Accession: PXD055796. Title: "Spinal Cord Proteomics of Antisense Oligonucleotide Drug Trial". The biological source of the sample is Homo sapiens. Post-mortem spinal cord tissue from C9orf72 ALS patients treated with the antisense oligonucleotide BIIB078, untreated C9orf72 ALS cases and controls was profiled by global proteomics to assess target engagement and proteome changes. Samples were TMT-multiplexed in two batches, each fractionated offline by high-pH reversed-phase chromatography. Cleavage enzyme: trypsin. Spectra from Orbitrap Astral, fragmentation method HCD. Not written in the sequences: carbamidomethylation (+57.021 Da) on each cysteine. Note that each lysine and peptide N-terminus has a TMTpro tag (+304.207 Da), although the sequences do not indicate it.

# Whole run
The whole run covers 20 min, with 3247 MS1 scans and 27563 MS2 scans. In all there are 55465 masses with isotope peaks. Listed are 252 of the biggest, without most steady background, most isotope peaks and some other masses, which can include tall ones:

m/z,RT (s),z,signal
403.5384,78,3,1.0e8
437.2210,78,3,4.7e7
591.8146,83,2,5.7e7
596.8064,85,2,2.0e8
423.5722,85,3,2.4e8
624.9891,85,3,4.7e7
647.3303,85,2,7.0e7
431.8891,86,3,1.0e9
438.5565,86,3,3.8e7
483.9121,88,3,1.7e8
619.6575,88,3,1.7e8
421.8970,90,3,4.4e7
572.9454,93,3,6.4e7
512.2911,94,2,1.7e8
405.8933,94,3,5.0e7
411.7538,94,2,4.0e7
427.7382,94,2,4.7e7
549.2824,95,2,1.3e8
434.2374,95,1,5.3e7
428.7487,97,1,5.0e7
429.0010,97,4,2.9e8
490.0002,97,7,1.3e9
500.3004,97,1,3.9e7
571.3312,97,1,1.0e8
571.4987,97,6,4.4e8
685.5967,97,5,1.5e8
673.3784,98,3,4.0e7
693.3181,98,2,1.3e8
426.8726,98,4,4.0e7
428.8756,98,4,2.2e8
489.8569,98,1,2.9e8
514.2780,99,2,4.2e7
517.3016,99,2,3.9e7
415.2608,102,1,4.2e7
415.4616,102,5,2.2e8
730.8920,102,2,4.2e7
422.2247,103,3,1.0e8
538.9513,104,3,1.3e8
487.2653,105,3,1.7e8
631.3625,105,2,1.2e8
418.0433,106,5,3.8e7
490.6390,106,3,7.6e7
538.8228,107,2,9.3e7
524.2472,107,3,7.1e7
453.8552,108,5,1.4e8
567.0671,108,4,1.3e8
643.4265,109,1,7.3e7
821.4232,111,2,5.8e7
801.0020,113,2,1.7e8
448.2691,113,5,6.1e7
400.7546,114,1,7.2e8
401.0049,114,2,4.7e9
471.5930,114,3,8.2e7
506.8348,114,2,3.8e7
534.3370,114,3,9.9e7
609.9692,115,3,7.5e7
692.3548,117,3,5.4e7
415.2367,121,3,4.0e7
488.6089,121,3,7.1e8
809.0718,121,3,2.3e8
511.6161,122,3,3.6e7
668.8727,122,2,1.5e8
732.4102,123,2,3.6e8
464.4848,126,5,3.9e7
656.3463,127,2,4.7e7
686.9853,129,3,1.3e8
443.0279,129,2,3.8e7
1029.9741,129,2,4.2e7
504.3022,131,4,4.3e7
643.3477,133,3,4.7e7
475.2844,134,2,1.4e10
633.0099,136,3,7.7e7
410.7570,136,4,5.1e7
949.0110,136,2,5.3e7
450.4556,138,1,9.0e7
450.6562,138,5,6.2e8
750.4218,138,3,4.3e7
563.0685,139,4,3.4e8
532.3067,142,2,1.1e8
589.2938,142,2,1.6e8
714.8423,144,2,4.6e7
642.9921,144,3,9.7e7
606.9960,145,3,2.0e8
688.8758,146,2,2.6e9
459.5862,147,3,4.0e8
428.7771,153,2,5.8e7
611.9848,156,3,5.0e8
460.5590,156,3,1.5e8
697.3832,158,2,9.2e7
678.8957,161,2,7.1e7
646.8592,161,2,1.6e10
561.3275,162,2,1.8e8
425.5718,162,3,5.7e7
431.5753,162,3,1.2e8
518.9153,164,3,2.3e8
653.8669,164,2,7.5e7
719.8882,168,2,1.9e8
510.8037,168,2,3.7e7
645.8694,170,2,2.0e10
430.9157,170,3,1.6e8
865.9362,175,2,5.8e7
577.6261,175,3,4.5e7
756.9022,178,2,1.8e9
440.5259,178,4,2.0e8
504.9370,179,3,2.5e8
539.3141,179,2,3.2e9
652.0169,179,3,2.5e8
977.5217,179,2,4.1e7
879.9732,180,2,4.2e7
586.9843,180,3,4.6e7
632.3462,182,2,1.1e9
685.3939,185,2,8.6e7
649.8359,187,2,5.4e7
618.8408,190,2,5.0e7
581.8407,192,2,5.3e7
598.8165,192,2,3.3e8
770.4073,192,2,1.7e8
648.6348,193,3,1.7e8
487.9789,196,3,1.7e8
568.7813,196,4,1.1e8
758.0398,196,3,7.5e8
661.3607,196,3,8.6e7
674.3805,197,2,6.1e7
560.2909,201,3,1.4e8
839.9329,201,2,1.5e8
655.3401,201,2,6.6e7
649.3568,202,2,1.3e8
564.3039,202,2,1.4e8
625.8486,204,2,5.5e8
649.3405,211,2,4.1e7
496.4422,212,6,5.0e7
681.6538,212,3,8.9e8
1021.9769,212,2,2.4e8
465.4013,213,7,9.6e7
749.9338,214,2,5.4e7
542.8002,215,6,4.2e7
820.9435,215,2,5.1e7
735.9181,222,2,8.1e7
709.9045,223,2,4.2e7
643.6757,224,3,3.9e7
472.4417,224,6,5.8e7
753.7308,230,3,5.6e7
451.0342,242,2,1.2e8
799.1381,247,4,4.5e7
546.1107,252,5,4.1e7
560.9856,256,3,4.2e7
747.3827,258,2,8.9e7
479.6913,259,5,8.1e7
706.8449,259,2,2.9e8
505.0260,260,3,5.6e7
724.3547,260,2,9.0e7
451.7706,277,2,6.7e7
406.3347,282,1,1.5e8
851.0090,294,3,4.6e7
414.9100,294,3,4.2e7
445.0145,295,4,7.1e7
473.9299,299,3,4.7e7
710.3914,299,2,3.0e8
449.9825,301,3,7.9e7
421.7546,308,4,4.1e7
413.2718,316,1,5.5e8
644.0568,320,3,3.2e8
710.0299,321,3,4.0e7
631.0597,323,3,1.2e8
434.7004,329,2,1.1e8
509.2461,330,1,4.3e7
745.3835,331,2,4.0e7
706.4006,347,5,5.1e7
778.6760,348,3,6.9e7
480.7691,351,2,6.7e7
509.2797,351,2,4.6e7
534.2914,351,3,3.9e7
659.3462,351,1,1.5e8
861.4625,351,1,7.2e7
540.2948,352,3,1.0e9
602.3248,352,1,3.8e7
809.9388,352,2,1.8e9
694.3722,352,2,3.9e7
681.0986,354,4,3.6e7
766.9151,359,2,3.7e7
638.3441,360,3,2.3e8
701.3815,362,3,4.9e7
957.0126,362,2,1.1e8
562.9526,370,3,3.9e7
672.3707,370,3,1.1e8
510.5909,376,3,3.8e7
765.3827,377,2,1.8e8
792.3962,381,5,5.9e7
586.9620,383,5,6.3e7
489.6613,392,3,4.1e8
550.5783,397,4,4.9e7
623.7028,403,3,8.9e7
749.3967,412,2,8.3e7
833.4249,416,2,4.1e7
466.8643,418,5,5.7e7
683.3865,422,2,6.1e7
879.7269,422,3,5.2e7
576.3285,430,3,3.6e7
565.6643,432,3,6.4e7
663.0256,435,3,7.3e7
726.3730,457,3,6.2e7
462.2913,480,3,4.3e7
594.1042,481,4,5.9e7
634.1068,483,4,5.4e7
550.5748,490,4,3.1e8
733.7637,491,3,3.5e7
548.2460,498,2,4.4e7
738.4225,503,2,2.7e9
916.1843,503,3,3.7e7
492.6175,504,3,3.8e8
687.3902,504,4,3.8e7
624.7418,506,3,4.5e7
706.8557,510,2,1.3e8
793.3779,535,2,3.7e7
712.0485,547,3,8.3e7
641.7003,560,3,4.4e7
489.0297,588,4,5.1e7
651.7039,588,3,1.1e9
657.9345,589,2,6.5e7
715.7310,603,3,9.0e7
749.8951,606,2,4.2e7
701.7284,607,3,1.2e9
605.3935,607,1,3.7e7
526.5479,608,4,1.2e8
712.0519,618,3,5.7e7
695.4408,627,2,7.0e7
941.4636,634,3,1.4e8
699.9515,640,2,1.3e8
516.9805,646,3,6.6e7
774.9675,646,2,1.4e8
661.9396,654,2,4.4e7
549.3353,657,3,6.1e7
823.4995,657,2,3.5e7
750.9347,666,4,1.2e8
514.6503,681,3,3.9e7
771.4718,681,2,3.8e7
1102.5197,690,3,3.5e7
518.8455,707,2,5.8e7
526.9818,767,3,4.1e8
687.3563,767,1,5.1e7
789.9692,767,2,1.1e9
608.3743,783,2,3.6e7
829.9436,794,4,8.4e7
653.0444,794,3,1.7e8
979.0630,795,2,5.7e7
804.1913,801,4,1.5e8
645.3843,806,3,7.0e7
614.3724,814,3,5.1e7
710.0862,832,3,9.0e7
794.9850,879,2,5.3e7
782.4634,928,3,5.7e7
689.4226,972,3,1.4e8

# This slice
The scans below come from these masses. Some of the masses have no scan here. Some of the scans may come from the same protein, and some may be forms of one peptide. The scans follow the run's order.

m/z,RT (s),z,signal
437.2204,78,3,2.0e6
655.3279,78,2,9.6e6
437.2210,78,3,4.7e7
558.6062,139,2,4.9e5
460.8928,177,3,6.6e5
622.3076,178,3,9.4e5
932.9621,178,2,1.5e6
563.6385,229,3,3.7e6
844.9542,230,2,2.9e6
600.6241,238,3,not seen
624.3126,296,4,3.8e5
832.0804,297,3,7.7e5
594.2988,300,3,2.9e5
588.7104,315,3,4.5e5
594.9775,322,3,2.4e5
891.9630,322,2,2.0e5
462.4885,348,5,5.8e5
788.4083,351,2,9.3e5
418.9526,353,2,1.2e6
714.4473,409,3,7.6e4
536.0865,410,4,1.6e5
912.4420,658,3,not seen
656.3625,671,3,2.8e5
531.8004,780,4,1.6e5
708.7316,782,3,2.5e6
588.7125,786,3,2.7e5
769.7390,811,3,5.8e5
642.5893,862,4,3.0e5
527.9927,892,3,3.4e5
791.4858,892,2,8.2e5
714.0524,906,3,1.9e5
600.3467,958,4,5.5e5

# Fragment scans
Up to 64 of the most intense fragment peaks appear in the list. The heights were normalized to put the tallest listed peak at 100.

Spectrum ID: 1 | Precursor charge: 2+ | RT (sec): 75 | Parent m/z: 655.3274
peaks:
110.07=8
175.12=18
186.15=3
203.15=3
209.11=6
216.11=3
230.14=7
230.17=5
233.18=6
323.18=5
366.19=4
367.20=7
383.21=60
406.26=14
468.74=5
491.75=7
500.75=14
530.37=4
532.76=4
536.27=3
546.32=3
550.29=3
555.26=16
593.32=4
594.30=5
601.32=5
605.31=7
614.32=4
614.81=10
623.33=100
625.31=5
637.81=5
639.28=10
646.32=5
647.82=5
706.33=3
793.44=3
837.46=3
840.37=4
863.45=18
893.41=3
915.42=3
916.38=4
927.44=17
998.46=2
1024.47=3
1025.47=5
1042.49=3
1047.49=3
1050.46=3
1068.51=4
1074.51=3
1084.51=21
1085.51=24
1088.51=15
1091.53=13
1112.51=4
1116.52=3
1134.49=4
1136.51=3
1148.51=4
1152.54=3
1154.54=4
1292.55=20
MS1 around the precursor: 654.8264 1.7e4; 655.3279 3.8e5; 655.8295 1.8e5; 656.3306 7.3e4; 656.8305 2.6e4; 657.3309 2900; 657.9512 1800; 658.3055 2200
Best hit: TASTM[Oxidation]DHAR
Chance of being right: 0.95
Explained peaks: 175.12 y(1)+ | 383.21 y(3)+ | 406.26 b(1)+ | 927.44 b(6)+ | 532.76 b(7)++ | 546.32 b(3)-H2O+ | 863.45 b(6)-CH4SO+ | 623.33 parent-CH4SO++ | 646.32 parent-H2O++ | 110.07 immonium H

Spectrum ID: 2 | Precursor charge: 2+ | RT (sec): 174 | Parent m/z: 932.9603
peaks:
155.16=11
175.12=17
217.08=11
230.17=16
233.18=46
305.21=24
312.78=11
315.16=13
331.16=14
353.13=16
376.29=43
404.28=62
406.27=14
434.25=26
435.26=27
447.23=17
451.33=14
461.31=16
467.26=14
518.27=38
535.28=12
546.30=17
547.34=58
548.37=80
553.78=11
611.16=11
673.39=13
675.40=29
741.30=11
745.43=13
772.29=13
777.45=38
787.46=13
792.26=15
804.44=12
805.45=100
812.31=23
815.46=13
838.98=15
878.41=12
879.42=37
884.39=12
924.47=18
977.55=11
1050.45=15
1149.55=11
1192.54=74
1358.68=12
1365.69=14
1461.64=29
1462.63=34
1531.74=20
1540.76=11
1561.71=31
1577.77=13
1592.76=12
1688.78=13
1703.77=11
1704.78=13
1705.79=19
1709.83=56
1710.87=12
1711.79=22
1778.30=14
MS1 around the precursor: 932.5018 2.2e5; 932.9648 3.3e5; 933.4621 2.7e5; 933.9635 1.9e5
Best hit: VGPDAAGDCVTAASGGR
Chance of being right: 0.99
Explained peaks: 175.12 y(1)+ | 447.23 y(5)+ | 518.27 y(6)+ | 878.41 y(9)+ | 1050.45 y(11)+ | 1192.54 y(13)+ | 1461.64 y(16)+ | 404.28 b(1)+ | 461.31 b(2)+ | 673.39 b(4)+ | 815.46 b(6)+ | 376.29 a(1)+ | 331.16 int. TAAS | 305.21 whole tag | 1462.63 y(16)+ 13C

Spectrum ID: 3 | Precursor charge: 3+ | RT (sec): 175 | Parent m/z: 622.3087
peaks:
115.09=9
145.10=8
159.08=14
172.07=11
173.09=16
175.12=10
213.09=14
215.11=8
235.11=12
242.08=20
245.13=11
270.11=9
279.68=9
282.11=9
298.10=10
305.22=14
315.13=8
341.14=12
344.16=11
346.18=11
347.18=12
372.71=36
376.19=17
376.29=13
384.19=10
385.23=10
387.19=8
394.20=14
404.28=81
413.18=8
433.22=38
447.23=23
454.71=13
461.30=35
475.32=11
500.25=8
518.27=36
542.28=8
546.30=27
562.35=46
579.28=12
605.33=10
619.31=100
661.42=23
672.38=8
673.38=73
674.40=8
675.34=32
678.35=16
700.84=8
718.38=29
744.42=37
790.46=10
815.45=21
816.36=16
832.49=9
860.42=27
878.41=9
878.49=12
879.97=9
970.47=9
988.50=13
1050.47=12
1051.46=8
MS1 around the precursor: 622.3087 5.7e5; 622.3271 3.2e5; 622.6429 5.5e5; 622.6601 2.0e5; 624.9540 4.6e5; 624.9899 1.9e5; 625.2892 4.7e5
The same neutral mass as scan 2, at another charge and at about the same time. Recurring here: scan 2's b(2)+, b(4)+, b(6)+, y(1)+, y(5)+, y(6)+, y(9)+ and y(11)+.
Best hit: VGPDAAGDCVTAASGGR
Chance of being right: 0.99
Explained peaks: 175.12 y(1)+ | 376.19 y(4)+ | 447.23 y(5)+ | 518.27 y(6)+ | 619.31 y(7)+ | 718.38 y(8)+ | 878.41 y(9)+ | 1050.47 y(11)+ | 404.28 b(1)+ | 461.30 b(2)+ | 673.38 b(4)+ | 744.42 b(5)+ | 815.45 b(6)+ | 215.11 y(2)-NH3+ | 500.25 y(6)-H2O+ | 376.29 a(1)+ | 145.10 int. TA-CO | 159.08 int. AS | 173.09 int. TA | 213.09 int. PD | 270.11 int. GPD | 315.13 int. DAAG | 341.14 int. GPDA | 305.22 whole tag

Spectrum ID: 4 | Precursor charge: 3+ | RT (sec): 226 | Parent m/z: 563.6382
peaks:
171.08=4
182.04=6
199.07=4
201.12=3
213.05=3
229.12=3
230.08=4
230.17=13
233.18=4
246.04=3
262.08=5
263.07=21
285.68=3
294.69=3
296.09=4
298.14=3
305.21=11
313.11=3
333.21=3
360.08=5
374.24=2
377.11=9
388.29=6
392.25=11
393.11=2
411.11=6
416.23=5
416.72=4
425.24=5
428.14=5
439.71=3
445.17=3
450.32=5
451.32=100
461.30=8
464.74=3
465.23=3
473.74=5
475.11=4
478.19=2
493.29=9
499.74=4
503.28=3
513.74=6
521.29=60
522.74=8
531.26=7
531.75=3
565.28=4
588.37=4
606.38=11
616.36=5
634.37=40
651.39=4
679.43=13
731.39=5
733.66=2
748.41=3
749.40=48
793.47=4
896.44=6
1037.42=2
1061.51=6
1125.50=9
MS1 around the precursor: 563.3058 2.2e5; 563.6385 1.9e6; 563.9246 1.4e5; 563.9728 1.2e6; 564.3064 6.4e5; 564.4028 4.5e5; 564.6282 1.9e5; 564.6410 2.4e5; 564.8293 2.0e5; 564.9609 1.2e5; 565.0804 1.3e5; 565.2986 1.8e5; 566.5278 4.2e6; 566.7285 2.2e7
Best hit: SEIDM[Oxidation]NDIK
Chance of being right: 0.99
Explained peaks: 451.32 y(1)+ | 679.43 y(3)+ | 793.47 y(4)+ | 392.25 b(1)+ | 521.29 b(2)+ | 634.37 b(3)+ | 749.40 b(4)+ | 896.44 b(5)+ | 1125.50 b(7)+ | 503.28 b(2)-H2O+ | 616.36 b(3)-H2O+ | 731.39 b(4)-H2O+ | 493.29 a(2)+ | 606.38 a(3)+ | 201.12 int. ID-CO | 229.12 int. ID | 230.08 int. ND | 262.08 int. M[Oxidation]N | 263.07 int. DM[Oxidation] | 377.11 int. DM[Oxidation]N | 305.21 whole tag

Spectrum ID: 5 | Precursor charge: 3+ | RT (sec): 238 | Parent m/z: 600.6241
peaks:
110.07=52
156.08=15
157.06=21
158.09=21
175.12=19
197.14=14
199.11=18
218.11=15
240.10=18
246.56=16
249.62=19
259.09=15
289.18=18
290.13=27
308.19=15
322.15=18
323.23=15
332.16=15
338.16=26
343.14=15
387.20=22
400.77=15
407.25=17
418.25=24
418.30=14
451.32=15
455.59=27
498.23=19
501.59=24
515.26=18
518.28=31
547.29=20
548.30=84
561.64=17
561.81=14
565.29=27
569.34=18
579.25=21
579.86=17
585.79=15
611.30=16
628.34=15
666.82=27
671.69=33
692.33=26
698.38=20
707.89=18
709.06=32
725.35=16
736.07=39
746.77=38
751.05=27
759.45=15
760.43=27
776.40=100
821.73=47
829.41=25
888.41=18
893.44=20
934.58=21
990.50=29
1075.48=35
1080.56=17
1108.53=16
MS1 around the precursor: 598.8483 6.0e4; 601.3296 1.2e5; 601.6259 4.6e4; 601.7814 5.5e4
Best hit: NEIDMSNIQEM[Oxidation]R
Chance of being right: 0.99
Explained peaks: 175.12 y(1)+ | 322.15 y(2)+ | 579.25 y(4)+ | 290.13 y(4)++ | 692.33 y(5)+ | 548.30 b(2)+ | 776.40 b(4)+ | 1108.53 b(7)+ | 158.09 y(1)-NH3+ | 387.20 y(3)-CH4SO+ | 515.26 y(4)-CH4SO+ | 628.34 y(5)-CH4SO+ | 338.16 y(5)-NH3++ | 829.41 y(7)-CH4SO+ | 1075.48 y(9)-CH4SO+

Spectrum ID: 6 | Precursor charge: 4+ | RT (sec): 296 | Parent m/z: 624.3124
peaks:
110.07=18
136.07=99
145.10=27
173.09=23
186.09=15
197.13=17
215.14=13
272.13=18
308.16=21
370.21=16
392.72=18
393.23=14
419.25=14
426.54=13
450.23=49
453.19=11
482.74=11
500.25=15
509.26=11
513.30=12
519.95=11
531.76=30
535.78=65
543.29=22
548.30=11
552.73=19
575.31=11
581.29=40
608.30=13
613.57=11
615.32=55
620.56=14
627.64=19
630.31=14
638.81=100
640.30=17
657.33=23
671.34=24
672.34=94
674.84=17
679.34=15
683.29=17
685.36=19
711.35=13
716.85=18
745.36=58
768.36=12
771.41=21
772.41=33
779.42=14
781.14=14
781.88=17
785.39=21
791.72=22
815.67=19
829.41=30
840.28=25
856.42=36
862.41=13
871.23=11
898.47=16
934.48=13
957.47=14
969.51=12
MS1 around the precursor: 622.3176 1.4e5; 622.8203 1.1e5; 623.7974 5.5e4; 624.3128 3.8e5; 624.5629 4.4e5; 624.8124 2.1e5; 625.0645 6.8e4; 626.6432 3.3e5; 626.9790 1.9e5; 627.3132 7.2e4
Best hit: NEHVDYVDVGGAYVGPTQNR
Chance of being right: 0.99
Explained peaks: 615.32 y(5)+ | 308.16 y(5)++ | 672.34 y(6)+ | 771.41 y(7)+ | 934.48 y(8)+ | 419.25 b(1)+ | 548.30 b(2)+ | 685.36 b(3)+ | 392.72 b(4)++ | 450.23 b(5)++ | 531.76 b(6)++ | 581.29 b(7)++ | 638.81 b(8)++ | 716.85 b(10)++ | 745.36 b(11)++ | 862.41 b(13)++ | 272.13 y(2)-NH3+ | 500.25 y(4)-H2O+ | 679.34 b(9)-H2O++ | 186.09 int. GGA | 110.07 immonium H | 136.07 immonium Y

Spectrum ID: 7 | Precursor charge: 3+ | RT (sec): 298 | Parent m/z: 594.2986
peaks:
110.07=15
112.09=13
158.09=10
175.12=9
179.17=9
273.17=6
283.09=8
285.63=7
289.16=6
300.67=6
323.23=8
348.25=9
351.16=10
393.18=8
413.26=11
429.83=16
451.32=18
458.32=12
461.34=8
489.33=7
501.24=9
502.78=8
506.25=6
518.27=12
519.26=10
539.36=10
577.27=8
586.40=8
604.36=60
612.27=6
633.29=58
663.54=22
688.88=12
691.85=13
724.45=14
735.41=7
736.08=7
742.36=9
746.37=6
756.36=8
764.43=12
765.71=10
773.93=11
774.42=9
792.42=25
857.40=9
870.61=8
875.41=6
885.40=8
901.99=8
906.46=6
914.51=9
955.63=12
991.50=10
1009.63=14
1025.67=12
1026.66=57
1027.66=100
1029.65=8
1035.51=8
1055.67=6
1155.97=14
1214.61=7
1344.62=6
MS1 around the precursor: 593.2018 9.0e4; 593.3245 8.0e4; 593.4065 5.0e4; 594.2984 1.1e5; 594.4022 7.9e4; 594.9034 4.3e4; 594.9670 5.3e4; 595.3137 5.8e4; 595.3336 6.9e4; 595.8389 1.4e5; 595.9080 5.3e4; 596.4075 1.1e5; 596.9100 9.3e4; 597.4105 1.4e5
Best hit: ALDMGNEIDTQNR
Chance of being right: 0.99
Explained peaks: 175.12 y(1)+ | 289.16 y(2)+ | 518.27 y(4)+ | 633.29 y(5)+ | 746.37 y(6)+ | 875.41 y(7)+ | 393.18 y(10)+++ | 489.33 b(2)+ | 604.36 b(3)+ | 735.41 b(4)+ | 792.42 b(5)+ | 906.46 b(6)+ | 1035.51 b(7)+ | 158.09 y(1)-NH3+ | 501.24 y(4)-NH3+ | 857.40 y(7)-H2O+ | 774.42 b(5)-H2O+ | 348.25 a(1)+ | 461.34 a(2)+ | 764.43 a(5)+ | 112.09 immonium R-NH3

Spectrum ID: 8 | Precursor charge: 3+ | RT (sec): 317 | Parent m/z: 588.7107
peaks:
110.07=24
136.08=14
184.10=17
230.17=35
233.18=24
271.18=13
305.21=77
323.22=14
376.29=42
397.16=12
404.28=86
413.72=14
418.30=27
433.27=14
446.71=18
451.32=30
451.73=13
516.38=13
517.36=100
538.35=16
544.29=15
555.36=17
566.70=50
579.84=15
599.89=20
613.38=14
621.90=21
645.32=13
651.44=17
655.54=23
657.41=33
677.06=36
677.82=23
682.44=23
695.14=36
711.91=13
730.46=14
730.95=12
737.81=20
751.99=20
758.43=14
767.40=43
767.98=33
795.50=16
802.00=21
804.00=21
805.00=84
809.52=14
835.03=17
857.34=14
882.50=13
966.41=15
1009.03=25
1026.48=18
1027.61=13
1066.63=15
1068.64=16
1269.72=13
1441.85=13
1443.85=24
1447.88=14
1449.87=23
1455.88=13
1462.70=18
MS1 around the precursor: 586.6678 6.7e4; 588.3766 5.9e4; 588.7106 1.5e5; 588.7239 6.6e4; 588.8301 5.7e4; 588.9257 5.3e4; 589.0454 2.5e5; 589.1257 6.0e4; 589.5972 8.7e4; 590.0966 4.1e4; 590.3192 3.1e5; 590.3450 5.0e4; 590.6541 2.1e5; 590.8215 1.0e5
Best hit: KFASALSK
Chance of being right: 0.90
Explained peaks: 451.32 y(1)+ | 538.35 y(2)+ | 651.44 y(3)+ | 1027.61 y(7)+ | 657.41 b(7)++ | 305.21 whole tag

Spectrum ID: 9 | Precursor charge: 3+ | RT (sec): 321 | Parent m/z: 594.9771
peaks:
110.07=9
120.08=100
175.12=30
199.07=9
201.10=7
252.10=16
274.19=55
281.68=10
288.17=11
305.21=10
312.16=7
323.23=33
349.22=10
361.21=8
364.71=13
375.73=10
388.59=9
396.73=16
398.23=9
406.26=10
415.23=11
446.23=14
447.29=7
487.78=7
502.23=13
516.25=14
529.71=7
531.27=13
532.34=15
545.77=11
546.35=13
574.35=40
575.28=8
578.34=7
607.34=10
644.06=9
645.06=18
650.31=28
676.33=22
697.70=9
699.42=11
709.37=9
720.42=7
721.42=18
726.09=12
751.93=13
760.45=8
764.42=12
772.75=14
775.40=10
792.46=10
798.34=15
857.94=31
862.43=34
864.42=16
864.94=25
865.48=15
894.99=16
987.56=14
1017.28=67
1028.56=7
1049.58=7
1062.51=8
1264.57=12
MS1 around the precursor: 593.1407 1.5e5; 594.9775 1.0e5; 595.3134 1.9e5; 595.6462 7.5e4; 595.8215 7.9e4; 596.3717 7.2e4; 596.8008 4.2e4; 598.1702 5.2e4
Best hit: TPAFAESVTEGDVR
Chance of being right: 0.99
Explained peaks: 175.12 y(1)+ | 274.19 y(2)+ | 446.23 y(4)+ | 575.28 y(5)+ | 676.33 y(6)+ | 775.40 y(7)+ | 862.43 y(8)+ | 1062.51 y(10)+ | 406.26 b(1)+ | 574.35 b(3)+ | 721.42 b(4)+ | 792.46 b(5)+ | 546.35 a(3)+ | 516.25 int. PAFAE | 120.08 immonium F | 305.21 whole tag

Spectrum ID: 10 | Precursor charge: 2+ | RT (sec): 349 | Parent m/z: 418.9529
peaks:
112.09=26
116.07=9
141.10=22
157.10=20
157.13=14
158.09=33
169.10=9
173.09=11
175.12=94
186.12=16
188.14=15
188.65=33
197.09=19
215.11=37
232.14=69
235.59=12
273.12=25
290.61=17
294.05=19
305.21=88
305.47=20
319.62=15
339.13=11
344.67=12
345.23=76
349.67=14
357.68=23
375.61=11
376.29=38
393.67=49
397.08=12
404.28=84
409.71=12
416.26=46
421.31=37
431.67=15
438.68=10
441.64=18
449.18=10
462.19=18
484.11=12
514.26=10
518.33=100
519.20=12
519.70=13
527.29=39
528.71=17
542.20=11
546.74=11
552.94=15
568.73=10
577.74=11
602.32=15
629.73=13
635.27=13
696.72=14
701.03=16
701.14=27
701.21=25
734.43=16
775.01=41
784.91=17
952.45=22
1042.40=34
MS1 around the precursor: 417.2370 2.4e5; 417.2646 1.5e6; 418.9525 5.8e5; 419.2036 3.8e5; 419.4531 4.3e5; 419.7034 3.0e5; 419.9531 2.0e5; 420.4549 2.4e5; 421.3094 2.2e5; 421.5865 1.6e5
Best hit: not identified

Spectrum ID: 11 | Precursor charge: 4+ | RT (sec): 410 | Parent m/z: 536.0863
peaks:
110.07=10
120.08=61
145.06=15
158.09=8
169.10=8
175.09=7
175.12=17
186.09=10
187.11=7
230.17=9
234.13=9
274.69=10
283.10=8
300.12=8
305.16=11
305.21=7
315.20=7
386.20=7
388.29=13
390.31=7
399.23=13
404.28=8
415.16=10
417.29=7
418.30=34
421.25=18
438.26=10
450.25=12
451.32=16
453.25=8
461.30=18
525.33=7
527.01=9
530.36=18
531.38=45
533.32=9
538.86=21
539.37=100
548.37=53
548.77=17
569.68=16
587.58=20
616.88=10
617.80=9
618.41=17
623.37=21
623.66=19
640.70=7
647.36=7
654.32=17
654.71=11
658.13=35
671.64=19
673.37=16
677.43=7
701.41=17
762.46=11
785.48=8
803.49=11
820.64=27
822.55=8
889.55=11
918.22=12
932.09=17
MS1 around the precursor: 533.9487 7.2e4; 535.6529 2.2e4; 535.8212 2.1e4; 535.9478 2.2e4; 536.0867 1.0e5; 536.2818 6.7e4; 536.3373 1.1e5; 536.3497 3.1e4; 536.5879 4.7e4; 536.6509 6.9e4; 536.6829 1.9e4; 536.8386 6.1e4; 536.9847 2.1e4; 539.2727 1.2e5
Best hit: IISGQNFPKPK
Chance of being right: 0.99
Explained peaks: 451.32 y(1)+ | 548.37 y(2)+ | 274.69 y(2)++ | 539.37 y(4)++ | 762.46 y(8)++ | 418.30 b(1)+ | 531.38 b(2)+ | 618.41 b(3)+ | 803.49 b(5)+ | 530.36 y(2)-H2O+ | 785.48 b(5)-H2O+ | 390.31 a(1)+ | 386.20 int. ISGQ | 677.43 int. FPK | 120.08 immonium F | 305.21 whole tag

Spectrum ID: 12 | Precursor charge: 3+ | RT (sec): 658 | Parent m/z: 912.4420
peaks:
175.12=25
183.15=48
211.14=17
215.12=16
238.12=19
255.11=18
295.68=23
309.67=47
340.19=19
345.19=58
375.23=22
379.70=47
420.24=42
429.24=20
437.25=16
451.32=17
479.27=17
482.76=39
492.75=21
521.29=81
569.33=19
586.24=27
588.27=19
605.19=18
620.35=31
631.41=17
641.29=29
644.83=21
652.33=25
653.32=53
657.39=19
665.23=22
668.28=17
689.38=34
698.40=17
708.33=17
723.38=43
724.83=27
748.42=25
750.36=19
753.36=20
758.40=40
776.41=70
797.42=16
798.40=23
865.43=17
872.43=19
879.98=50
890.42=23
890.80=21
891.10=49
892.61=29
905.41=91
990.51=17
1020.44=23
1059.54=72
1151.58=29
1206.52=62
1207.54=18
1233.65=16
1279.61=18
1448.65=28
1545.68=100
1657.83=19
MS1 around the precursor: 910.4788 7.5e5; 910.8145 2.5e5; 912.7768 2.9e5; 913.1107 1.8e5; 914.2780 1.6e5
Best hit: DTPASVDSIPLEWDHDYDLSR
Chance of being right: 0.99
Explained peaks: 175.12 y(1)+ | 375.23 y(3)+ | 653.32 y(5)+ | 905.41 y(7)+ | 1020.44 y(8)+ | 1206.52 y(9)+ | 668.28 y(10)++ | 1448.65 y(11)+ | 724.83 y(11)++ | 1545.68 y(12)+ | 420.24 b(1)+ | 521.29 b(2)+ | 689.38 b(4)+ | 776.41 b(5)+ | 990.51 b(7)+ | 758.40 b(5)-H2O+ | 1059.54 b(8)-H2O+ | 748.42 a(5)+ | 183.15 int. IP-CO | 211.14 int. IP | 340.19 int. PLE

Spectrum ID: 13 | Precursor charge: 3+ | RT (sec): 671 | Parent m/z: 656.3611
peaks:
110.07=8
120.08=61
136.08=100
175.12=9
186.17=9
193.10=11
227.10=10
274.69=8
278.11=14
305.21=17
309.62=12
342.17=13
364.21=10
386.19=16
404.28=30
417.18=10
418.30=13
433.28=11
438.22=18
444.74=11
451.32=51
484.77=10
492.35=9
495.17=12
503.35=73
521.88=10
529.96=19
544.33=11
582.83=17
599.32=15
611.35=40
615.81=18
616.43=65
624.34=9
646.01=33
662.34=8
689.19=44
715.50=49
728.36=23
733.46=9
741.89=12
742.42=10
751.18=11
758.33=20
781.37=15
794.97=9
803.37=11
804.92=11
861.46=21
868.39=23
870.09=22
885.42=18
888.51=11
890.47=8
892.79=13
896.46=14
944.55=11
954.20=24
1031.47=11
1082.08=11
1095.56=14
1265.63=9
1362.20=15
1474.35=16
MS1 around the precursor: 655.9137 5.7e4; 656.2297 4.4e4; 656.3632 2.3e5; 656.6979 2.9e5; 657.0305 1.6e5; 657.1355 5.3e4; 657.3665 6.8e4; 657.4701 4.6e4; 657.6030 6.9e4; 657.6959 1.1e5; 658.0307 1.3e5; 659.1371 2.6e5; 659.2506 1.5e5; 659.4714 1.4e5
Best hit: VVLVFGYNCCK
Chance of being right: 0.99
Explained peaks: 451.32 y(1)+ | 611.35 y(2)+ | 386.19 y(3)++ | 885.42 y(4)+ | 404.28 b(1)+ | 503.35 b(2)+ | 616.43 b(3)+ | 715.50 b(4)+ | 868.39 y(4)-NH3+ | 278.11 int. YN | 120.08 immonium F | 136.08 immonium Y | 305.21 whole tag

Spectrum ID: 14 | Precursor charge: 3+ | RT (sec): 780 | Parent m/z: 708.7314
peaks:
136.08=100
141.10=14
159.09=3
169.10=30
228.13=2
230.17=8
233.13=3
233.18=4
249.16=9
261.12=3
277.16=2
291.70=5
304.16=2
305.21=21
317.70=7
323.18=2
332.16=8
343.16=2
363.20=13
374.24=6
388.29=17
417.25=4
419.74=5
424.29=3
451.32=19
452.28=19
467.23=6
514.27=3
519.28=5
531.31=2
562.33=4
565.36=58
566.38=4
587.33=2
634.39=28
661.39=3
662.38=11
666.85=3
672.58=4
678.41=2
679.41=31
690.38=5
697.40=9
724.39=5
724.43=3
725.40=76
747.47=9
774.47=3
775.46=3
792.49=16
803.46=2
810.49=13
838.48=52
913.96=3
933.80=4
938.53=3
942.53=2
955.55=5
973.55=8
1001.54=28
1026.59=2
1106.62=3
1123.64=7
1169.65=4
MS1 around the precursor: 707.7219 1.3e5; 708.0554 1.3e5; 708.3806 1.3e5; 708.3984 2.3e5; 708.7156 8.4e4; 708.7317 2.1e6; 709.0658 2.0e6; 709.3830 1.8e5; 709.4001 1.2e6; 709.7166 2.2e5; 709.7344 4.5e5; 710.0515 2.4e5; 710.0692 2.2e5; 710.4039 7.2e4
Best hit: FICIYPAYLNNK
Chance of being right: 0.99
Explained peaks: 451.32 y(1)+ | 679.41 y(3)+ | 792.49 y(4)+ | 955.55 y(5)+ | 1026.59 y(6)+ | 1123.64 y(7)+ | 562.33 y(7)++ | 452.28 b(1)+ | 565.36 b(2)+ | 725.40 b(3)+ | 838.48 b(4)+ | 1001.54 b(5)+ | 1169.65 b(7)+ | 661.39 y(3)-H2O+ | 662.38 y(3)-NH3+ | 774.47 y(4)-H2O+ | 775.46 y(4)-NH3+ | 938.53 y(5)-NH3+ | 1106.62 y(7)-NH3+ | 424.29 a(1)+ | 697.40 a(3)+ | 810.49 a(4)+ | 973.55 a(5)+ | 141.10 int. PA-CO | 169.10 int. PA | 228.13 int. LN | 233.13 int. YP-CO | 249.16 int. IY-CO | 261.12 int. YP | 277.16 int. IY | 332.16 int. YPA | 136.08 immonium Y | 305.21 whole tag

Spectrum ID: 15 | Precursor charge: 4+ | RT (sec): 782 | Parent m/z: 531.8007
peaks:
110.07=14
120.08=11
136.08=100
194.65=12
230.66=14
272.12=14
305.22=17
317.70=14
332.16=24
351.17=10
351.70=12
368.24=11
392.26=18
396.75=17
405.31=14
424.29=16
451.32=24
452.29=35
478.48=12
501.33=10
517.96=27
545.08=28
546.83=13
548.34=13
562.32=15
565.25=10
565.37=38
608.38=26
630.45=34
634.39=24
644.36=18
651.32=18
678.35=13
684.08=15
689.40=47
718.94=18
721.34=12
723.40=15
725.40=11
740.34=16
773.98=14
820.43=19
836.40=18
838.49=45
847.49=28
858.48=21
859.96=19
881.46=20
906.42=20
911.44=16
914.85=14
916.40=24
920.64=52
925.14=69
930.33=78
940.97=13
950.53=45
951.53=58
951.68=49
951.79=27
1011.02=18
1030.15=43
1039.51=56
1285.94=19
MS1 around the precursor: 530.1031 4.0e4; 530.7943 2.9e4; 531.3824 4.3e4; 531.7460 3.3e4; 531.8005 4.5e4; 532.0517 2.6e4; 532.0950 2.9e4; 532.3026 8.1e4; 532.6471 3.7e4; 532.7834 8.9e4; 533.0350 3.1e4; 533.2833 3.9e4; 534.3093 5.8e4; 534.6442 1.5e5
The same neutral mass as scan 14, at another charge and at about the same time. Recurring here: that scan's b(1)+, b(2)+, b(3)+, b(4)+, y(1)+ and y(7)++.
Best hit: FICIYPAYLNNK
Chance of being right: 0.99
Explained peaks: 451.32 y(1)+ | 396.75 y(4)++ | 562.32 y(7)++ | 452.29 b(1)+ | 565.37 b(2)+ | 725.40 b(3)+ | 838.49 b(4)+ | 548.34 y(2)-NH3+ | 424.29 a(1)+ | 332.16 int. YPA | 120.08 immonium F | 136.08 immonium Y | 305.22 whole tag

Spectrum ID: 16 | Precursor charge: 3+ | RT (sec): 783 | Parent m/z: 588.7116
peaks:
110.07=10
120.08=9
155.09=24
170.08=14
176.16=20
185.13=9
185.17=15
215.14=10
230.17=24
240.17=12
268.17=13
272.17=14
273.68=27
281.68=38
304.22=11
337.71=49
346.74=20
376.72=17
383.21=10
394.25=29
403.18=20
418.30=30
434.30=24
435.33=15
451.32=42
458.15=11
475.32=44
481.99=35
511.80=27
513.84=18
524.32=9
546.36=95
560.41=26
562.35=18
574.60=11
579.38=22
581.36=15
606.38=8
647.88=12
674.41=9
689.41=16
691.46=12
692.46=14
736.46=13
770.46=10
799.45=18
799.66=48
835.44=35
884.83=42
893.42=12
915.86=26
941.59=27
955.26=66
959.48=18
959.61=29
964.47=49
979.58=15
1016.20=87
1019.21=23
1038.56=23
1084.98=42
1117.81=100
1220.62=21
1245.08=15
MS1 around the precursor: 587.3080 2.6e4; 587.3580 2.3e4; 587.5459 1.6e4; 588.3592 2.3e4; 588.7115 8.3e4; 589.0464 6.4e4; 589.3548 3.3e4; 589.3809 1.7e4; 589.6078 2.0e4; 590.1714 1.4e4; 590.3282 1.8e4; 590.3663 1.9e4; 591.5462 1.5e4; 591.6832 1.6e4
Best hit: LQQLATLIQK
Chance of being right: 0.99
Explained peaks: 451.32 y(1)+ | 579.38 y(2)+ | 692.46 y(3)+ | 346.74 y(3)++ | 418.30 b(1)+ | 546.36 b(2)+ | 674.41 b(3)+ | 434.30 y(1)-NH3+ | 562.35 y(2)-NH3+ | 281.68 y(2)-NH3++ | 959.61 y(6)-H2O+ | 770.46 b(4)-NH3+ | 941.59 b(6)-H2O+

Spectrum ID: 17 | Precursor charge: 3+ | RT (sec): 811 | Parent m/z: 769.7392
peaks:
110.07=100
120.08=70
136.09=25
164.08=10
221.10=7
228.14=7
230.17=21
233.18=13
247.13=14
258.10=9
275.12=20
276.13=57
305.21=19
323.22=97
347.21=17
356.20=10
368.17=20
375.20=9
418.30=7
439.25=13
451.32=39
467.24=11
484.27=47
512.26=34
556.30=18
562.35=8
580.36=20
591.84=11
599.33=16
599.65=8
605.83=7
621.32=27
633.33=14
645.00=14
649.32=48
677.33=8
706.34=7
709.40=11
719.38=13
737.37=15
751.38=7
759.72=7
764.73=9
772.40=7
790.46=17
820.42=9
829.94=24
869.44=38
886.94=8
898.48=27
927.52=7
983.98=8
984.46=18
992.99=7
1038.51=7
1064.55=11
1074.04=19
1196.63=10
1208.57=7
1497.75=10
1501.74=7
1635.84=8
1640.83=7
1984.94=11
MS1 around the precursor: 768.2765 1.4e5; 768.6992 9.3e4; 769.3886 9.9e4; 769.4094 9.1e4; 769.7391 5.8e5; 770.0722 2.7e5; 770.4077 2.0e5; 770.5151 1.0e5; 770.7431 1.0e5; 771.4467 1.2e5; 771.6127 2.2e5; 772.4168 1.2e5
Best hit: AGFVHHGTVLDCEEK
Chance of being right: 0.99
Explained peaks: 451.32 y(1)+ | 580.36 y(2)+ | 709.40 y(3)+ | 869.44 y(4)+ | 984.46 y(5)+ | 1196.63 y(7)+ | 556.30 b(8)++ | 605.83 b(9)++ | 562.35 y(2)-H2O+ | 737.37 y(10)-H2O++ | 110.07 immonium H | 120.08 immonium F | 305.21 whole tag

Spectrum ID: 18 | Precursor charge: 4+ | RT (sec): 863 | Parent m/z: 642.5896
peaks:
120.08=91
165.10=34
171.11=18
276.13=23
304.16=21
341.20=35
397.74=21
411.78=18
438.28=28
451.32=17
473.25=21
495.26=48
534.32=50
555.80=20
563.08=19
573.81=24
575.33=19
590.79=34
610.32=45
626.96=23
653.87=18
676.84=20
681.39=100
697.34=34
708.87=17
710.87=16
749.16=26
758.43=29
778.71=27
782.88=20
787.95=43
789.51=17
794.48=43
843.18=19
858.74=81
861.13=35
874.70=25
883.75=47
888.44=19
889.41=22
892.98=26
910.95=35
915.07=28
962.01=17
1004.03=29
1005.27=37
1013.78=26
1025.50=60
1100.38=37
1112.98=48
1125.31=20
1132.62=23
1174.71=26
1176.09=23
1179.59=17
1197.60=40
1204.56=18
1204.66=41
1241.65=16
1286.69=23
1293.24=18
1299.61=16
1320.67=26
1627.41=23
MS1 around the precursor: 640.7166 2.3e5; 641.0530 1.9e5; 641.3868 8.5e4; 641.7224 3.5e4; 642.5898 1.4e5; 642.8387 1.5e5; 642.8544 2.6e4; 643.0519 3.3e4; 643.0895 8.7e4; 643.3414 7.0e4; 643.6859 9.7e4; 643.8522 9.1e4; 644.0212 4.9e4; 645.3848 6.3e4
Best hit: TQFLMAVFQATSQIQQHER
Chance of being right: 0.90
Explained peaks: 304.16 y(2)+ | 697.34 y(5)+ | 1025.50 y(8)+ | 1197.60 y(10)+ | 534.32 b(2)+ | 681.39 b(3)+ | 794.48 b(4)+ | 1179.59 y(10)-H2O+ | 590.79 y(10)-NH3++ | 120.08 immonium F

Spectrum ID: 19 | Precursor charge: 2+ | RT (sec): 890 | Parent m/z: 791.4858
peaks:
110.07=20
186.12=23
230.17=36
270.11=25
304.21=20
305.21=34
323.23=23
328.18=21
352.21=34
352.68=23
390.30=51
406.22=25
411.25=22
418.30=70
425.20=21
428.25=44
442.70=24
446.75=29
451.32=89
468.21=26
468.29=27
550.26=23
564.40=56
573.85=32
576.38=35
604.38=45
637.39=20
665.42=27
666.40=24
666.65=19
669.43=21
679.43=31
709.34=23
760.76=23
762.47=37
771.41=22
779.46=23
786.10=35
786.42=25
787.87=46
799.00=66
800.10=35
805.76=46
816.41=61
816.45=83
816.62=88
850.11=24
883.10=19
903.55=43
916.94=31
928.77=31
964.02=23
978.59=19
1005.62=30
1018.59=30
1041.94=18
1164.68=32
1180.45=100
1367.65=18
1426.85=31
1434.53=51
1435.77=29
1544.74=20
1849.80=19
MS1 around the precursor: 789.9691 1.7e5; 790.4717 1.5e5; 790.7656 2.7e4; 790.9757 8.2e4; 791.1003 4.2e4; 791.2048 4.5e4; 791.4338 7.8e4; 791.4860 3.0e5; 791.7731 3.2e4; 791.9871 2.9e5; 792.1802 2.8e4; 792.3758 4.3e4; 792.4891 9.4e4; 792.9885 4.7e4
Best hit: LWWLDLK
Chance of being right: 0.95
Explained peaks: 451.32 y(1)+ | 564.40 y(2)+ | 679.43 y(3)+ | 978.59 y(5)+ | 1164.68 y(6)+ | 418.30 b(1)+ | 604.38 b(2)+ | 903.55 b(4)+ | 1018.59 b(5)+ | 390.30 a(1)+ | 576.38 a(2)+ | 762.47 a(3)+ | 305.21 whole tag

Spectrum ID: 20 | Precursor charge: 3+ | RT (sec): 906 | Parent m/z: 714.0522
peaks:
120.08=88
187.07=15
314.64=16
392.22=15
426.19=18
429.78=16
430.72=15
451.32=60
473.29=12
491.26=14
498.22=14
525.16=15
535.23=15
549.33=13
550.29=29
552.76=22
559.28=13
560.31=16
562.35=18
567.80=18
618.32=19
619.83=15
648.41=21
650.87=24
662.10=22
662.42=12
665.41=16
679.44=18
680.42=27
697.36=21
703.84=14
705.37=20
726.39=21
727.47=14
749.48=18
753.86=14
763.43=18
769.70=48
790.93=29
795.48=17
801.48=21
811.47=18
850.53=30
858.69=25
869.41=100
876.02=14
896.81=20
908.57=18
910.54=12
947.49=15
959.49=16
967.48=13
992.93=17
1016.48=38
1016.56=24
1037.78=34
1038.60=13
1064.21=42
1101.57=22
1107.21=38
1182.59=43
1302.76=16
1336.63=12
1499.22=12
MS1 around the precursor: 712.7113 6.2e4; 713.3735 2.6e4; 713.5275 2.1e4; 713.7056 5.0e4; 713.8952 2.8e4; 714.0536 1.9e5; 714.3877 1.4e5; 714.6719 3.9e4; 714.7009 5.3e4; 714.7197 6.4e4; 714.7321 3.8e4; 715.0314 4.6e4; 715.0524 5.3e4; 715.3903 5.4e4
Best hit: MNFGDFLTVMTQK
Chance of being right: 0.99
Explained peaks: 451.32 y(1)+ | 680.42 y(3)+ | 811.47 y(4)+ | 910.54 y(5)+ | 550.29 b(2)+ | 697.36 b(3)+ | 869.41 b(5)+ | 1016.48 b(6)+ | 562.35 y(2)-NH3+ | 662.42 y(3)-H2O+ | 120.08 immonium F

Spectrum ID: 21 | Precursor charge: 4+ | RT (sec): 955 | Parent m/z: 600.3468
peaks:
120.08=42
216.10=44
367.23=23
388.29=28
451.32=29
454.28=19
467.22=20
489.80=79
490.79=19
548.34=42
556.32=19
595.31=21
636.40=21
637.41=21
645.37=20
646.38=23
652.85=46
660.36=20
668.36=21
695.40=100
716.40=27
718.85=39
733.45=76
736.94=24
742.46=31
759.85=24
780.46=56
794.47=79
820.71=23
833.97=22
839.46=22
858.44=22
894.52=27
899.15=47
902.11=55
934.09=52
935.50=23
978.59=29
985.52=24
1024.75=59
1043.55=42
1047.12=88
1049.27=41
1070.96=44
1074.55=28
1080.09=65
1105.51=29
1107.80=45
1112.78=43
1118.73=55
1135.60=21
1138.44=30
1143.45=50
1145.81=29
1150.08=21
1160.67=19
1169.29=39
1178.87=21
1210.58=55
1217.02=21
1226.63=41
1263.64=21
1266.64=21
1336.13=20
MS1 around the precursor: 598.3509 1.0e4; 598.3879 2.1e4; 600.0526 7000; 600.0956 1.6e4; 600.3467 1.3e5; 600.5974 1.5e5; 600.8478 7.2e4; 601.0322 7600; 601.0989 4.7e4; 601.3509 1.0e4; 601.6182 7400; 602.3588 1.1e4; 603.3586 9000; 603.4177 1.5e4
Best hit: TAAFVLAMLSQVEPANK
Chance of being right: 0.99
Explained peaks: 451.32 y(1)+ | 636.40 y(3)+ | 733.45 y(4)+ | 367.23 y(4)++ | 645.37 y(9)++ | 548.34 b(3)+ | 695.40 b(4)+ | 794.47 b(5)+ | 978.59 b(7)+ | 120.08 immonium F

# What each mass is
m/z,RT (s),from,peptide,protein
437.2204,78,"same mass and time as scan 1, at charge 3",TASTM[Oxidation]DHAR,MBP
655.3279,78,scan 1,TASTM[Oxidation]DHAR,MBP
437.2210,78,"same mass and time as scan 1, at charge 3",TASTM[Oxidation]DHAR,MBP
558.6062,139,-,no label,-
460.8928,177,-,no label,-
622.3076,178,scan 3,VGPDAAGDCVTAASGGR,PLCL1
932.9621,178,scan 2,VGPDAAGDCVTAASGGR,PLCL1
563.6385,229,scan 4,SEIDM[Oxidation]NDIK,ANXA1
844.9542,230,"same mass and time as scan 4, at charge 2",SEIDM[Oxidation]NDIK,ANXA1
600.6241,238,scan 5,NEIDMSNIQEM[Oxidation]R,DLST
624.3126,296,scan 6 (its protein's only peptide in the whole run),NEHVDYVDVGGAYVGPTQNR,MAOA (rests on one peptide)
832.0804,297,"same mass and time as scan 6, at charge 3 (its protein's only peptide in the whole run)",NEHVDYVDVGGAYVGPTQNR,MAOA (rests on one peptide)
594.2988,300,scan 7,ALDMGNEIDTQNR,SNAP25
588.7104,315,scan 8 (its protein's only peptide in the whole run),KFASALSK,PFKFB3 (rests on one peptide)
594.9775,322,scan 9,TPAFAESVTEGDVR,DLST
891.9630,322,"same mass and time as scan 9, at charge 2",TPAFAESVTEGDVR,DLST
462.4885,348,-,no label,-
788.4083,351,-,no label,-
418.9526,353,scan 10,no label,-
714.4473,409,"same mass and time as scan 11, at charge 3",IISGQNFPKPK,PLCL1 (or a close relative)
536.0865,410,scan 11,IISGQNFPKPK,PLCL1 (or a close relative)
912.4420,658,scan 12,DTPASVDSIPLEWDHDYDLSR,SYNE1
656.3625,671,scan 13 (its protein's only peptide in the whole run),VVLVFGYNCCK,FBXO22 (rests on one peptide)
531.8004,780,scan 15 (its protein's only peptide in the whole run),FICIYPAYLNNK,SRP19 (rests on one peptide)
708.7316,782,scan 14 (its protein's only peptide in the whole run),FICIYPAYLNNK,SRP19 (rests on one peptide)
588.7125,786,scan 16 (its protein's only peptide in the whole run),LQQLATLIQK,MYO1A (rests on one peptide)
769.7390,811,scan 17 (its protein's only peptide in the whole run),AGFVHHGTVLDCEEK,BDH2 (rests on one peptide)
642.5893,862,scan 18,TQFLMAVFQATSQIQQHER,SYNE1
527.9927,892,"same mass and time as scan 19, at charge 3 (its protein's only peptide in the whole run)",LWWLDLK,HPX (rests on one peptide)
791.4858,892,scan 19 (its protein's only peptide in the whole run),LWWLDLK,HPX (rests on one peptide)
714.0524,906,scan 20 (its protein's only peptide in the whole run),MNFGDFLTVMTQK,CETN2 (rests on one peptide)
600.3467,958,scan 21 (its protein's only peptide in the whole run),TAAFVLAMLSQVEPANK,DDX19B (rests on one peptide)

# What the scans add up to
- Scans 2, 3 and 11: 2 peptides of Inactive phospholipase C-like protein 1 (PLCL1, Q15111). These scans cover residues 25-41 and 727-737 of its 1095 residues. 1 of the peptides could also come from a close relative.
- Scans 5 and 9: 2 peptides of Dihydrolipoyllysine-residue succinyltransferase component of 2-oxoglutarate dehydrogenase complex, mitochondrial (DLST, P36957). These scans cover residues 75-88 and 252-263 of its 453 residues.
- Scans 12 and 18: 2 peptides of Nesprin-1 (SYNE1, Q8NF91). These scans cover residues 4456-4474 and 8273-8293 of its 8797 residues.